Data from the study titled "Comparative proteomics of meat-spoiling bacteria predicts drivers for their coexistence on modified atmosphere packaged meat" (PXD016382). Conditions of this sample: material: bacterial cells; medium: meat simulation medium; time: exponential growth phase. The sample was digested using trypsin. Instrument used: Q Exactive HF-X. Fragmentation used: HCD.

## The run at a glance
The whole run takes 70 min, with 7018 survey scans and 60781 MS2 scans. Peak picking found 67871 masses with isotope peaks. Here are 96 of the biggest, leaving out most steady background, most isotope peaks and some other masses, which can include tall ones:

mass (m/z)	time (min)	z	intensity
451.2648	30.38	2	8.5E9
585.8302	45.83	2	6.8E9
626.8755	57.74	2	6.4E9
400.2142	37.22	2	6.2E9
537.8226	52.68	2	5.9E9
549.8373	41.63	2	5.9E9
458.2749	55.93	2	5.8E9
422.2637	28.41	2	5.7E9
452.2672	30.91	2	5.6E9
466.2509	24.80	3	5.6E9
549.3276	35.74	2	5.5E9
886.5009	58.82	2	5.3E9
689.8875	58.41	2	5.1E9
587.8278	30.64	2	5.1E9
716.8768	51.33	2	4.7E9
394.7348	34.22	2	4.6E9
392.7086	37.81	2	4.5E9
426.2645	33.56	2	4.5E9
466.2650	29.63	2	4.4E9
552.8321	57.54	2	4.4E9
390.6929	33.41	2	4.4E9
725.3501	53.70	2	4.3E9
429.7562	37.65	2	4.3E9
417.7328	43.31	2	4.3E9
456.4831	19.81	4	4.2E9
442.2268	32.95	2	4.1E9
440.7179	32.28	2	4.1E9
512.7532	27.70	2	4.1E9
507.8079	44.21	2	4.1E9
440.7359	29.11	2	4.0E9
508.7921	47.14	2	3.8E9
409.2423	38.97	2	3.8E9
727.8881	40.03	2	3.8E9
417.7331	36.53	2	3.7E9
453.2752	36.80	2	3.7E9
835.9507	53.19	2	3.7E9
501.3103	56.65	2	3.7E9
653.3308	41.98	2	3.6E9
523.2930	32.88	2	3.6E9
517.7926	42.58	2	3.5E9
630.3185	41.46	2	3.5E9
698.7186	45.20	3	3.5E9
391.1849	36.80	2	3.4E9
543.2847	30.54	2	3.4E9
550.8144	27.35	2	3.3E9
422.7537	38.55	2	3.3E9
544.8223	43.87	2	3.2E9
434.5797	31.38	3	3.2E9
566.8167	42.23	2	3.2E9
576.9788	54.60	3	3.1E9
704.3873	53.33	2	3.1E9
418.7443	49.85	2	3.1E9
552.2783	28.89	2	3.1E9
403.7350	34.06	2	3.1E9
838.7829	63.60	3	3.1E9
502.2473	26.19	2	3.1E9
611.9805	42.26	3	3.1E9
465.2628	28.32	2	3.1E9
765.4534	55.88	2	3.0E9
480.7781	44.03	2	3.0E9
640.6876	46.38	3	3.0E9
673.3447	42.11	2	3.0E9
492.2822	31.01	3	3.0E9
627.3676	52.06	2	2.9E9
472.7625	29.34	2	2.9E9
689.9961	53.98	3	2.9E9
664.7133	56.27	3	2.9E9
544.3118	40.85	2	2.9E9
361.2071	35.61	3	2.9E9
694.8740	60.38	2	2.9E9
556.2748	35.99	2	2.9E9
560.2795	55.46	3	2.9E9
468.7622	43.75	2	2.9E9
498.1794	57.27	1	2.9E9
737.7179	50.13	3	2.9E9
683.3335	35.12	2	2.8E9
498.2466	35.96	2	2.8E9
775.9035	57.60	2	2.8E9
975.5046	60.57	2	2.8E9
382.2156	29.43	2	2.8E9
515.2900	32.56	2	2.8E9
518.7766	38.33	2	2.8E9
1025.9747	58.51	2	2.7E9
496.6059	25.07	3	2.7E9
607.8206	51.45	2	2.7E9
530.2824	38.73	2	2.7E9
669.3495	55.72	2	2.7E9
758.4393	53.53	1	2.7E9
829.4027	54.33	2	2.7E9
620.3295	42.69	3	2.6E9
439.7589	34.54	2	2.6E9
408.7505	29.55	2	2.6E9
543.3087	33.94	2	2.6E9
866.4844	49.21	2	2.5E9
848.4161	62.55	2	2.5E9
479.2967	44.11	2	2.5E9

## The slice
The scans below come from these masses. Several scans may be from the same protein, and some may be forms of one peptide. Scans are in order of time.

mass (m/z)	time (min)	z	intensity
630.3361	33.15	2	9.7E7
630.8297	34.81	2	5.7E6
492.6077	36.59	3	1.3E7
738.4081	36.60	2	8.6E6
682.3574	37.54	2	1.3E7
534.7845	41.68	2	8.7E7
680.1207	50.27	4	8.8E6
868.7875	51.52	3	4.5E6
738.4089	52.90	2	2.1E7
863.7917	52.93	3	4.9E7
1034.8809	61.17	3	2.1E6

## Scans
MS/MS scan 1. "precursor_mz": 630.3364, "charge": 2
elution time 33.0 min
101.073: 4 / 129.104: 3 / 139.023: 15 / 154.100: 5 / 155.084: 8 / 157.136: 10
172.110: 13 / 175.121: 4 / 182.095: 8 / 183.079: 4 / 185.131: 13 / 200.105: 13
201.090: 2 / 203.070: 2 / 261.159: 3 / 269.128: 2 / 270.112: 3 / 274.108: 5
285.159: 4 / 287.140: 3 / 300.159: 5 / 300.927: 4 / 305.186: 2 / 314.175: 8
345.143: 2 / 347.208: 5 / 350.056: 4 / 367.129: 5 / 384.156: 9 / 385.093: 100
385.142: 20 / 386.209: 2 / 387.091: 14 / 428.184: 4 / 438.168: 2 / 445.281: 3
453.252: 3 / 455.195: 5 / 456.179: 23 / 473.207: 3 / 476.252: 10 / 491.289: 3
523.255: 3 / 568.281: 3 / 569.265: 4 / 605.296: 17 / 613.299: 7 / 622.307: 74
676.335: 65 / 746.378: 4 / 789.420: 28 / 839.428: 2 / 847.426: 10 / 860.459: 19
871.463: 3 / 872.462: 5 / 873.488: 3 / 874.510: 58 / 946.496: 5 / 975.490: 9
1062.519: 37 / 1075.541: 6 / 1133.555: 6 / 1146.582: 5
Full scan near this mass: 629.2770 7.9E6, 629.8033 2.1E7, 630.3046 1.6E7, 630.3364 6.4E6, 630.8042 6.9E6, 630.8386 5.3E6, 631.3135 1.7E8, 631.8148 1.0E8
Sequence: IAEVTNEVEQK
Certainty: good, 90%
Lower-ranked matches: none found
Protein: DUF1129 domain-containing protein (KII88_02665, A0AB35FY07)
Ion assignments: 101.073 [imm(Q)], 129.104 [y1-H2O], 157.136 [a2], 185.131 [b2], 314.175 [b3], 386.209 [y3-H2O], 746.378 [y6], 839.428 [b8-NH3], 847.426 [y7], 946.496 [y8], 1075.541 [y9], 1146.582 [y10]
Probably mixed in: QASDAIAEEATR (2+), giving 175.121 [y1], 200.105 [b2], 287.140 [b3], 347.208 [y3], 473.207 [b5], 476.252 [y4], 605.296 [y5], 676.335 [y6], 789.420 [y7], 860.459 [y8], 975.490 [y9], 1062.519 [y10], 1133.555 [y11]

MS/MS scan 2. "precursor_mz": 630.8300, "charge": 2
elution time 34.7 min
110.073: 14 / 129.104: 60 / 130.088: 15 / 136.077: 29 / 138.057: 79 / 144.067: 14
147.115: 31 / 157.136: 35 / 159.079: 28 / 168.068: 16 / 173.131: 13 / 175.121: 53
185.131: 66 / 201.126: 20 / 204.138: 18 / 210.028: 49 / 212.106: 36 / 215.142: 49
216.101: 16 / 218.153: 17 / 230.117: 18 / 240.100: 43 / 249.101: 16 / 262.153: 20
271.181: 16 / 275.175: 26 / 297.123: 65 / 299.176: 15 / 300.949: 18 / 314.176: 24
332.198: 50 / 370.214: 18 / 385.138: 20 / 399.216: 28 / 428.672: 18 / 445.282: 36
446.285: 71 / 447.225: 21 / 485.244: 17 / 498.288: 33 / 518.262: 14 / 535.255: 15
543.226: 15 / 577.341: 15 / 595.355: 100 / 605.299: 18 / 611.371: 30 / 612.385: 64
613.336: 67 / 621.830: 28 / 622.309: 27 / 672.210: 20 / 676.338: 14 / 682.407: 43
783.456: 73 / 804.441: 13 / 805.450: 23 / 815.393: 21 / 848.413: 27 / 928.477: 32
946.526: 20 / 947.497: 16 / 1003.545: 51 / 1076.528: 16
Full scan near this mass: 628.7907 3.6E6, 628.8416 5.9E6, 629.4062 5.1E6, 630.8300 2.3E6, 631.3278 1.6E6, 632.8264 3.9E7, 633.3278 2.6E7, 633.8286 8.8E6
Compared with scan 1, this peptide measures about 0.99 Da heavier. The peaks in common include that scan's b2 and b3. Shifted by that mass: scan 1's y7 to 848.413, y9 to 1076.528.
Sequence: IAEVTN[Deamidated]EVEQK
Certainty: fair, 65%
Lower-ranked matches: none found
Protein: DUF1129 domain-containing protein (KII88_02665, A0AB35FY07), if the peptide is right
Ion assignments: 129.104 [y1-H2O], 130.088 [y1-NH3], 147.115 [y1], 157.136 [a2], 185.131 [b2], 275.175 [y2], 314.176 [b3], 621.830 [p-H2O²⁺], 622.309 [p-NH3²⁺], 848.413 [y7], 1076.528 [y9]

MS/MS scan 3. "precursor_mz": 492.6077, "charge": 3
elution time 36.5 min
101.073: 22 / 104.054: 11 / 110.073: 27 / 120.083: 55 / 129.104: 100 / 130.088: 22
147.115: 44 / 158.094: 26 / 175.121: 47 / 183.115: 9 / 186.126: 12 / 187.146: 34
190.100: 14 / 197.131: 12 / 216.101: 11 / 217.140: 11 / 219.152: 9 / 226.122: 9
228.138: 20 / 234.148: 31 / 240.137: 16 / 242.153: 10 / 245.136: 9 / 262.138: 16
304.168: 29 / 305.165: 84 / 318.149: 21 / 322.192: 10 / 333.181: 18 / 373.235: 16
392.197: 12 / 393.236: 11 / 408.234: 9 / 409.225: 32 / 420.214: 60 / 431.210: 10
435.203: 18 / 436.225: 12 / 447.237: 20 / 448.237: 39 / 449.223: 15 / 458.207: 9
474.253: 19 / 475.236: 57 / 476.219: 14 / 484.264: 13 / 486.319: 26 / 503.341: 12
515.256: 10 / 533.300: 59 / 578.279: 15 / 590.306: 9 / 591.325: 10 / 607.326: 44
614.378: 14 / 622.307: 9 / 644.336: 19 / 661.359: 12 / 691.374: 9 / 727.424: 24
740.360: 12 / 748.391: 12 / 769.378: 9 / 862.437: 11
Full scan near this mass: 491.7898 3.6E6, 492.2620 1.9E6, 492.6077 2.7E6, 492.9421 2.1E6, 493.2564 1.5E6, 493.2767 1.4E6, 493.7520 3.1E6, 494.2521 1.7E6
Sequence: KLMLQNSQLSADK
Certainty: firm, 99%
Lower-ranked matches: none found
Protein: DUF1129 domain-containing protein (KII88_02665, A0AB35FY07)
Ion assignments: 101.073 [imm(Q)], 104.054 [imm(M)], 129.104 [y1-H2O], 130.088 [y1-NH3], 147.115 [y1], 333.181 [y3], 373.235 [b3], 408.234 [b7²⁺], 420.214 [y4], 458.207 [internal QNSQ], 486.319 [b4], 533.300 [y5], 614.378 [b5], 644.336 [y6-NH3], 661.359 [y6], 748.391 [y7], 862.437 [y8]

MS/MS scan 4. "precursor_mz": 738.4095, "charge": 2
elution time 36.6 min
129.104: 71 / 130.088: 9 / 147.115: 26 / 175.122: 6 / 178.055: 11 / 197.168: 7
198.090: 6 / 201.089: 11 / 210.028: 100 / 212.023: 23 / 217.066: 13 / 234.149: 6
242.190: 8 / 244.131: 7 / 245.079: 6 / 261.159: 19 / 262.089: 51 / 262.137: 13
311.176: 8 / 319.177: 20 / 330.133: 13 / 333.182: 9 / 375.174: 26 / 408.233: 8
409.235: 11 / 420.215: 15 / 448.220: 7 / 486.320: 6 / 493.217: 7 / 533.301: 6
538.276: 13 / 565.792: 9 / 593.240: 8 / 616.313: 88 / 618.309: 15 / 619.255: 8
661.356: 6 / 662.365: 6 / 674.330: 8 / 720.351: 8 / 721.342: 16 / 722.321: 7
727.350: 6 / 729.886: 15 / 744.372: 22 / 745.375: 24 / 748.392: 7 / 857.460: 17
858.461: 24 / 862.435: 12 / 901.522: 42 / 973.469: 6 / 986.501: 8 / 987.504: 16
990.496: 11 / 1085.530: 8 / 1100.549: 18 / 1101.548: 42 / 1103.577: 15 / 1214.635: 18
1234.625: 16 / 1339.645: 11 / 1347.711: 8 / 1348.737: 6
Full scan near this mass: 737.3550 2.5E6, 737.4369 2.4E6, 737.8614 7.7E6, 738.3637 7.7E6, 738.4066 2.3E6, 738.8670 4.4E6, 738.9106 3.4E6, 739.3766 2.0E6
Same neutral mass as scan 3, in a different charge state and at about the same time. The peaks in common include that scan's b7²⁺, y1, y3, y4, y5, y6, y7 and y8.
Sequence: KLMLQNSQLSADK
Certainty: firm, 99%
Lower-ranked matches: none found
Protein: DUF1129 domain-containing protein (KII88_02665, A0AB35FY07)
Ion assignments: 129.104 [y1-H2O], 130.088 [y1-NH3], 147.115 [y1], 242.190 [b2], 244.131 [y2-H2O], 333.182 [y3], 408.233 [b7²⁺], 420.215 [y4], 486.320 [b4], 533.301 [y5], 661.356 [y6], 729.886 [p-NH3²⁺], 748.392 [y7], 862.435 [y8], 973.469 [y9-NH3], 990.496 [y9], 1103.577 [y10], 1234.625 [y11], 1347.711 [y12]
Probably mixed in: M[Oxidation]NLNELQPAEGSR (2+), giving 175.122 [y1], 262.089 [b2], 319.177 [y3], 375.174 [b3], 448.220 [y4], 616.313 [y6], 744.372 [y7], 857.460 [y8], 986.501 [y9], 1100.549 [y10]

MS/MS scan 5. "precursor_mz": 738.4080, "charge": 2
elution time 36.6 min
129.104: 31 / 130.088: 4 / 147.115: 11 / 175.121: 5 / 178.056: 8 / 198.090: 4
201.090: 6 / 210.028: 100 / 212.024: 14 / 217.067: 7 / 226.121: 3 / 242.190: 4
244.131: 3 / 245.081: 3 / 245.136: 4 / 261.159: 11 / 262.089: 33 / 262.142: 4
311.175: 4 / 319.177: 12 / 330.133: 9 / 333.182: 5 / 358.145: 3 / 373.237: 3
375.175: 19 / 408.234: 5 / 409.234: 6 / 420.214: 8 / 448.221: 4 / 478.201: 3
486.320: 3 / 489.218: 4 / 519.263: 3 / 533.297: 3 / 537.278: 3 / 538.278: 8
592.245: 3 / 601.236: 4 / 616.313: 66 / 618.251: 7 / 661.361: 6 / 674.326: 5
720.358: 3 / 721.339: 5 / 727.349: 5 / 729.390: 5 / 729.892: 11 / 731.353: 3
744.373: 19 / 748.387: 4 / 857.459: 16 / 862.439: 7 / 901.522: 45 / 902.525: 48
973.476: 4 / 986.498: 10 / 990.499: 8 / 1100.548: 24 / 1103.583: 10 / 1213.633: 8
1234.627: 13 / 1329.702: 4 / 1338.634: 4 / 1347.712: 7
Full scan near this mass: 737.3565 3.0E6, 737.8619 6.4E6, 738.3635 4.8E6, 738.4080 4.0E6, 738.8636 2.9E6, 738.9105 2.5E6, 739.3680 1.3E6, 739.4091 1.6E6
The same neutral mass as scan 3, at another charge and at about the same time. The peaks in common include that scan's b7²⁺, y1, y3, y4, y5, y6, y7 and y8.
Sequence: KLMLQNSQLSADK
Certainty: firm, 99%
Lower-ranked matches: none found
Protein: DUF1129 domain-containing protein (KII88_02665, A0AB35FY07)
Ion assignments: 129.104 [y1-H2O], 130.088 [y1-NH3], 147.115 [y1], 242.190 [b2], 244.131 [y2-H2O], 262.142 [y2], 333.182 [y3], 408.234 [b7²⁺], 420.214 [y4], 486.320 [b4], 533.297 [y5], 661.361 [y6], 729.892 [p-NH3²⁺], 748.387 [y7], 862.439 [y8], 973.476 [y9-NH3], 990.499 [y9], 1103.583 [y10], 1234.627 [y11], 1329.702 [b12], 1347.712 [y12]
Probably mixed in: M[Oxidation]NLNELQPAEGSR (2+), giving 175.121 [y1], 262.089 [b2], 319.177 [y3], 375.175 [b3], 448.221 [y4], 489.218 [b4], 519.263 [y5], 616.313 [y6], 731.353 [b6], 744.373 [y7], 857.459 [y8], 986.498 [y9], 1100.548 [y10], 1213.633 [y11]

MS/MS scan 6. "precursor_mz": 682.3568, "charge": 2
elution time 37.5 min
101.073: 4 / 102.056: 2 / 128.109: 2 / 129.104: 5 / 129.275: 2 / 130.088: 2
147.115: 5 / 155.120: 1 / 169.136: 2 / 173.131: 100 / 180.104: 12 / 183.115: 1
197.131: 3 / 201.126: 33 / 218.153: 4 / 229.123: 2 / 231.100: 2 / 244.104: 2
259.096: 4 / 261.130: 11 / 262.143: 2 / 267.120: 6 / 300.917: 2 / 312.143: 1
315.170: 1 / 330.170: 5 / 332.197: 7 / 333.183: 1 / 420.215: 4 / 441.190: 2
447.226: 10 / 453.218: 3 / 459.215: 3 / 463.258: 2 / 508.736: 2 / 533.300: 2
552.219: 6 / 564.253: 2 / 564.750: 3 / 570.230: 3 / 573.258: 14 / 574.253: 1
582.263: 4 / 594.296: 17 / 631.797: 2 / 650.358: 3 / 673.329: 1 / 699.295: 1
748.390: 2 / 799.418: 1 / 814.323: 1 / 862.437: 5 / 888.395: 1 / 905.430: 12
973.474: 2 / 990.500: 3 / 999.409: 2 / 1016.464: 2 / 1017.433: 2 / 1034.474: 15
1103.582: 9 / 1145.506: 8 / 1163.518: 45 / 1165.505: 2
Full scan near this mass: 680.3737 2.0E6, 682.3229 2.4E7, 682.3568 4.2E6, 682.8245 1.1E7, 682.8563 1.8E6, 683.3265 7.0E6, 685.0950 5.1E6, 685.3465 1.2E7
Compared with scan 3, this peptide measures about 112.10 Da lighter. Recurring here: that scan's y1, y3, y4, y5, y7 and y8. Shifted by that mass: that scan's b3 to 261.130 (b2 here).
Sequence: LM[Oxidation]LQNSQLSADK
Certainty: good, 90%
Lower-ranked matches: none found
Protein: DUF1129 domain-containing protein (KII88_02665, A0AB35FY07)
Ion assignments: 101.073 [imm(Q)], 129.104 [y1-H2O], 130.088 [y1-NH3], 147.115 [y1], 197.131 [b2-CH4SO], 261.130 [b2], 262.143 [y2], 315.170 [y3-H2O], 333.183 [y3], 420.215 [y4], 533.300 [y5], 650.358 [p-CH4SO²⁺], 748.390 [y7], 862.437 [y8], 973.474 [y9-NH3], 990.500 [y9], 1103.582 [y10]

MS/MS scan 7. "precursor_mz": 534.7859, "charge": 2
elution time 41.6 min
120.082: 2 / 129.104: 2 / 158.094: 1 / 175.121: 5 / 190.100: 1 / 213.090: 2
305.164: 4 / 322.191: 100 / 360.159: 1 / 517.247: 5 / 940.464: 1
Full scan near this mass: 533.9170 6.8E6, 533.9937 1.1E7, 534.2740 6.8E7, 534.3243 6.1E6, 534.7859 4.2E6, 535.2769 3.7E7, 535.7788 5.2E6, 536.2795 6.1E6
Sequence: KNEDFIFR
Certainty: good, 90%
Lower-ranked matches: none found
Protein: DUF1129 domain-containing protein (KII88_02665, A0AB35FY07)
Ion assignments: 120.082 [imm(F)], 158.094 [y1-NH3], 175.121 [y1], 305.164 [y2-NH3], 322.191 [y2], 940.464 [y7]

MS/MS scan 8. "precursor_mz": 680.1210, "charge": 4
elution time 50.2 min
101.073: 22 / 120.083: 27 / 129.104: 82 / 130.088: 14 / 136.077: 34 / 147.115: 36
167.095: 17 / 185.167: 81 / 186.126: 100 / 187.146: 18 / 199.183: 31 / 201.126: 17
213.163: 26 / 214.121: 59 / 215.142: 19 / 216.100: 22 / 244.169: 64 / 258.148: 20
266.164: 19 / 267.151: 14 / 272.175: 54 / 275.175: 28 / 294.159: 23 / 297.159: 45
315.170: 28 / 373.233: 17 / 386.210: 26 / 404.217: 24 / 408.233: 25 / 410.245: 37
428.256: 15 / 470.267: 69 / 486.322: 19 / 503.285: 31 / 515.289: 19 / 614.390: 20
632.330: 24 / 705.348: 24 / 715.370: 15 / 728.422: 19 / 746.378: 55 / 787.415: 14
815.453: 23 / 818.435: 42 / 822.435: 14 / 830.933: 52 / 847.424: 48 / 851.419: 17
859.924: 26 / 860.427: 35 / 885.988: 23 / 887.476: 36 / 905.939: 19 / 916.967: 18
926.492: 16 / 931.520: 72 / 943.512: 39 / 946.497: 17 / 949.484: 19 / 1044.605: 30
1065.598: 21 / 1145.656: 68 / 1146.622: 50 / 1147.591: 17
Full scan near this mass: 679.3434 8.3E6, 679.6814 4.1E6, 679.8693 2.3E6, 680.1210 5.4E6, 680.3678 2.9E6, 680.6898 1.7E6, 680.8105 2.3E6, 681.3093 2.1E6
Sequence: KLMLQNSQLSADKIAEVTNEVEQK with an M+1 precursor
Certainty: firm, 99%
Lower-ranked matches: none found
Protein: DUF1129 domain-containing protein (KII88_02665, A0AB35FY07)
Ion assignments: 101.073 [imm(Q)], 129.104 [y1-H2O], 130.088 [y1-NH3], 147.115 [y1], 258.148 [y2-NH3], 275.175 [y2], 315.170 [internal ADK], 373.233 [b3], 386.210 [y3-H2O], 404.217 [y3], 408.233 [b7²⁺], 428.256 [internal ADKI], 486.322 [b4], 503.285 [y4], 632.330 [y5], 728.422 [b6], 746.378 [y6], 787.415 [y14²⁺], 815.453 [b7], 830.933 [y15²⁺], 847.424 [y7], 885.988 [b16²⁺], 887.476 [y16²⁺], 926.492 [b8-NH3], 943.512 [b8], 946.497 [y8]

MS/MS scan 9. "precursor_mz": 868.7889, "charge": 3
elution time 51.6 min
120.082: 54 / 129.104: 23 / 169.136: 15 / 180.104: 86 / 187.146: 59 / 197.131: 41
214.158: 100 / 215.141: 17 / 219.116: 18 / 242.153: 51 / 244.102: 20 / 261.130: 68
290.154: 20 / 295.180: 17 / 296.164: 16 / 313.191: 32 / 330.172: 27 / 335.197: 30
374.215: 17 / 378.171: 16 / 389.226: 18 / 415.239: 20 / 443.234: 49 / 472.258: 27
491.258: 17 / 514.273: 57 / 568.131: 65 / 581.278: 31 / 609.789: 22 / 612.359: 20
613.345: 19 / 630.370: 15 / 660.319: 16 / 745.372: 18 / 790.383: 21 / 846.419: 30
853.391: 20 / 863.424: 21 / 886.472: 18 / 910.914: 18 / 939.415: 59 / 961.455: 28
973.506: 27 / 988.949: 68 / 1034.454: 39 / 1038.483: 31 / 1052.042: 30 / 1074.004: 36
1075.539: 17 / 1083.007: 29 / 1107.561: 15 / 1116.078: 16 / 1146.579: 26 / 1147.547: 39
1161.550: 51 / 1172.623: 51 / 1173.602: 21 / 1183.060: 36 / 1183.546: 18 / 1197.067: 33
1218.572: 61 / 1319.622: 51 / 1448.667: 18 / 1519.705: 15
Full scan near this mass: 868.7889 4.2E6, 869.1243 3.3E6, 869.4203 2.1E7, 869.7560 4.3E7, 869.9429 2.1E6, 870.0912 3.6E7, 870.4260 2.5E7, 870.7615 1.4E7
Sequence: LM[Oxidation]LQNSQLSADKIAEVTNEVEQK
Certainty: tentative, 60%
Lower-ranked matches: none found
Protein: DUF1129 domain-containing protein (KII88_02665, A0AB35FY07), if the peptide is right
Ion assignments: 129.104 [y1-H2O], 197.131 [b2-CH4SO], 261.130 [b2], 374.215 [b3], 1052.042 [y19²⁺], 1075.539 [y9], 1107.561 [y20-NH3²⁺], 1116.078 [y20²⁺], 1146.579 [y10], 1172.623 [y21²⁺]
Probably mixed in: QIAFAVVGDGEAETGPSMTSWHSTK (3+), giving 242.153 [b2], 313.191 [b3], 335.197 [y3], 472.258 [y4], 630.370 [b6], 745.372 [y6], 846.419 [y7], 1161.550 [y10], 1218.572 [y11], 1319.622 [y12], 1448.667 [y13], 1519.705 [y14]

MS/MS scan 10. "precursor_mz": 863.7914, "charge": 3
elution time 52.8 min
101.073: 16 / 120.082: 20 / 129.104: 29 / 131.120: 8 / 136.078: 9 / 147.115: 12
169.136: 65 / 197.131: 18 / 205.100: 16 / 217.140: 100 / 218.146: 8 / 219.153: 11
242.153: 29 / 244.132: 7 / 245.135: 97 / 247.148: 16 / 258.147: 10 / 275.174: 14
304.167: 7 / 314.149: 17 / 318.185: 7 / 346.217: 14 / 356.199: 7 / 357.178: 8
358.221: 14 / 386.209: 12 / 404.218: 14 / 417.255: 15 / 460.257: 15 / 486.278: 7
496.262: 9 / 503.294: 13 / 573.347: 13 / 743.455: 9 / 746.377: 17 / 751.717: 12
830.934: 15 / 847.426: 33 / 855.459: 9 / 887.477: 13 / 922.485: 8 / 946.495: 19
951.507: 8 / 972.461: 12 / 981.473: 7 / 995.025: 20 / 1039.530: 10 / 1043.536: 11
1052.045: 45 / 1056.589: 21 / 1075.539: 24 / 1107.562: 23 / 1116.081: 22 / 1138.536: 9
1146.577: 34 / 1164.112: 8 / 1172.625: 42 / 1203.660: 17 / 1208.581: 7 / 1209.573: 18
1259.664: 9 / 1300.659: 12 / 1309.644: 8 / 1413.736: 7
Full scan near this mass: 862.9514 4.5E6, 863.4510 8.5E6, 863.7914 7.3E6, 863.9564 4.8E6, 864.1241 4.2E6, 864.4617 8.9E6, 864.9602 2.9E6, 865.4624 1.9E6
Sequence: LMLQNSQLSADKIAEVTNEVEQK with an M+1 precursor
Certainty: firm, 99%
Lower-ranked matches: none found
Protein: DUF1129 domain-containing protein (KII88_02665, A0AB35FY07)
Ion assignments: 101.073 [imm(Q)], 129.104 [y1-H2O], 147.115 [y1], 217.140 [a2], 218.146 [a2 M+1], 242.153 [internal LQ], 244.132 [internal DK], 245.135 [b2], 258.147 [y2-NH3], 275.174 [y2], 356.199 [internal LQN], 358.221 [b3], 386.209 [y3-H2O], 404.218 [y3], 486.278 [b4], 503.294 [y4], 746.377 [y6], 830.934 [y15²⁺], 847.426 [y7], 887.477 [y16²⁺], 946.495 [y8], 951.507 [y17²⁺], 995.025 [y18²⁺], 1043.536 [b19²⁺], 1052.045 [y19²⁺], 1075.539 [y9], 1107.562 [y20-NH3²⁺], 1116.081 [y20²⁺], 1146.577 [y10], 1164.112 [y21-NH3²⁺], 1172.625 [y21²⁺], 1259.664 [y11]

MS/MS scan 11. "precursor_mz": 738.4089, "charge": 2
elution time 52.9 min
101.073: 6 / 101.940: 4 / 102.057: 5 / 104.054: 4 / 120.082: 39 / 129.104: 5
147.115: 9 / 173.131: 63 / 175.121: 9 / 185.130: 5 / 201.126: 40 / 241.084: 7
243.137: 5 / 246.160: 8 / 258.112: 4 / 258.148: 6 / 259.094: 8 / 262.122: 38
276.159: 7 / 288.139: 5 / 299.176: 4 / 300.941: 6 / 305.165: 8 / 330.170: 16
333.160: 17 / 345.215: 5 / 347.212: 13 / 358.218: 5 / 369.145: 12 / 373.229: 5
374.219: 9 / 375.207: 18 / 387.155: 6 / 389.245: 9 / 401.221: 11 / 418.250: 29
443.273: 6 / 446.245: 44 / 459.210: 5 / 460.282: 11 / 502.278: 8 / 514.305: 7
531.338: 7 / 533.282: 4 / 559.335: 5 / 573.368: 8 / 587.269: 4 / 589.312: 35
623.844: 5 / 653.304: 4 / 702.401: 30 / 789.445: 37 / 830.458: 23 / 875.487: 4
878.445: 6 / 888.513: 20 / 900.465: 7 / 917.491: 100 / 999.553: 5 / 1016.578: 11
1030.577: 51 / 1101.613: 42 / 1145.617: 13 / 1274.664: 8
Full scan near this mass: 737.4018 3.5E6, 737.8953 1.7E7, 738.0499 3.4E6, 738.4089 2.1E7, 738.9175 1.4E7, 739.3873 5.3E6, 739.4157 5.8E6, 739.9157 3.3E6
Sequence: GGFLAISQLSQQAR
Certainty: firm, 99%
Lower-ranked matches: none found
Protein: DUF1129 domain-containing protein (KII88_02665, A0AB35FY07)
Ion assignments: 101.073 [imm(Q)], 120.082 [imm(F)], 173.131 [internal IS-CO], 175.121 [y1], 185.130 [internal LA], 201.126 [internal IS], 246.160 [y2], 262.122 [b3], 347.212 [a4], 374.219 [y3], 375.207 [b4], 418.250 [a5], 446.245 [b5], 502.278 [y4], 531.338 [a6], 559.335 [b6], 589.312 [y5], 702.401 [y6], 830.458 [y7], 900.465 [y8-NH3], 917.491 [y8], 1030.577 [y9], 1101.613 [y10]

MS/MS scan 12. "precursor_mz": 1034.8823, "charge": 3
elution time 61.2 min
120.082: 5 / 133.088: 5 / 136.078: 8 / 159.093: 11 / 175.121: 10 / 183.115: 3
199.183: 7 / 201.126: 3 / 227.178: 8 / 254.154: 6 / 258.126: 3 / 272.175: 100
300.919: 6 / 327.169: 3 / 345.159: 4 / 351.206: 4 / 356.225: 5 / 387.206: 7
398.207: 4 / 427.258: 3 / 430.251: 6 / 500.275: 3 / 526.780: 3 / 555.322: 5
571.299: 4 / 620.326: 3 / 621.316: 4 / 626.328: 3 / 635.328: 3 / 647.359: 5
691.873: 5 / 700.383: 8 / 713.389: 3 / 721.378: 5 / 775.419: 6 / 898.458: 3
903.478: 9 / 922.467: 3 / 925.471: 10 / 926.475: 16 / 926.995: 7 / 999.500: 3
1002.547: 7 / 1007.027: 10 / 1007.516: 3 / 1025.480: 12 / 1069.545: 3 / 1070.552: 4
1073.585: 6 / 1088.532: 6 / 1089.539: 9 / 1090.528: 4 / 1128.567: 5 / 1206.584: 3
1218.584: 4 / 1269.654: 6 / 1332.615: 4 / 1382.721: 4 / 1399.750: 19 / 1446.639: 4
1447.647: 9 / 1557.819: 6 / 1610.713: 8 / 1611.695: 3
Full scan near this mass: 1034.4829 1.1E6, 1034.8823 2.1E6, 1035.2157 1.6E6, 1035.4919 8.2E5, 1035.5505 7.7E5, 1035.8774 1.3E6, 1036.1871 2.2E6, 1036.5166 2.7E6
Sequence: LIEAQGTGQTAAQLYGTPTQAVQQFLDPR
Certainty: firm, 99%
Lower-ranked matches: none found
Protein: DUF1129 domain-containing protein (KII88_02665, A0AB35FY07)
Ion assignments: 120.082 [imm(F)], 136.078 [imm(Y)], 175.121 [y1], 199.183 [a2], 227.178 [b2], 272.175 [y2], 327.169 [internal PTQ], 356.225 [b3], 387.206 [y3], 398.207 [internal PTQA], 427.258 [b4], 555.322 [b5], 647.359 [y5], 691.873 [y12-NH3²⁺], 700.383 [y12²⁺], 713.389 [b7], 775.419 [y6], 903.478 [y7], 1002.547 [y8], 1070.552 [b11], 1073.585 [y9], 1269.654 [b13], 1399.750 [y12], 1557.819 [y14]
Probably mixed in: ISAWYDNEYGFTSNMIR (2+), giving 201.126 [b2], 620.326 [y5], 721.378 [y6], 925.471 [y8], 1088.532 [y9], 1446.639 [y12]

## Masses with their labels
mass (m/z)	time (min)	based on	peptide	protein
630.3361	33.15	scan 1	IAEVTNEVEQK	DUF1129 domain-containing protein (A0AB35FY07)
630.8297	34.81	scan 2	IAEVTN[Deamidated]EVEQK (uncertain)	DUF1129 domain-containing protein (A0AB35FY07), if the peptide is right
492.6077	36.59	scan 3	KLMLQNSQLSADK	DUF1129 domain-containing protein (A0AB35FY07)
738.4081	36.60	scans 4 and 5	KLMLQNSQLSADK	DUF1129 domain-containing protein (A0AB35FY07)
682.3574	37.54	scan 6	LM[Oxidation]LQNSQLSADK	DUF1129 domain-containing protein (A0AB35FY07)
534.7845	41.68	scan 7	KNEDFIFR	DUF1129 domain-containing protein (A0AB35FY07)
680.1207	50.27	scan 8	KLMLQNSQLSADKIAEVTNEVEQK with an M+1 precursor	DUF1129 domain-containing protein (A0AB35FY07)
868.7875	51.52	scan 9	LM[Oxidation]LQNSQLSADKIAEVTNEVEQK (uncertain)	DUF1129 domain-containing protein (A0AB35FY07), if the peptide is right
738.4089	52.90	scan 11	GGFLAISQLSQQAR	DUF1129 domain-containing protein (A0AB35FY07)
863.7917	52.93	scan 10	LMLQNSQLSADKIAEVTNEVEQK with an M+1 precursor	DUF1129 domain-containing protein (A0AB35FY07)
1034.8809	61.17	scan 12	LIEAQGTGQTAAQLYGTPTQAVQQFLDPR	DUF1129 domain-containing protein (A0AB35FY07)

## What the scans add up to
- Scans 1, 3, 4, 5, 6, 7, 8, 10, 11 and 12: 8 peptides of DUF1129 domain-containing protein (KII88_02665, A0AB35FY07). These scans cover residues 11-18, 21-73 and 213-226 of its 234 residues. Scans 2 and 9 may belong here too.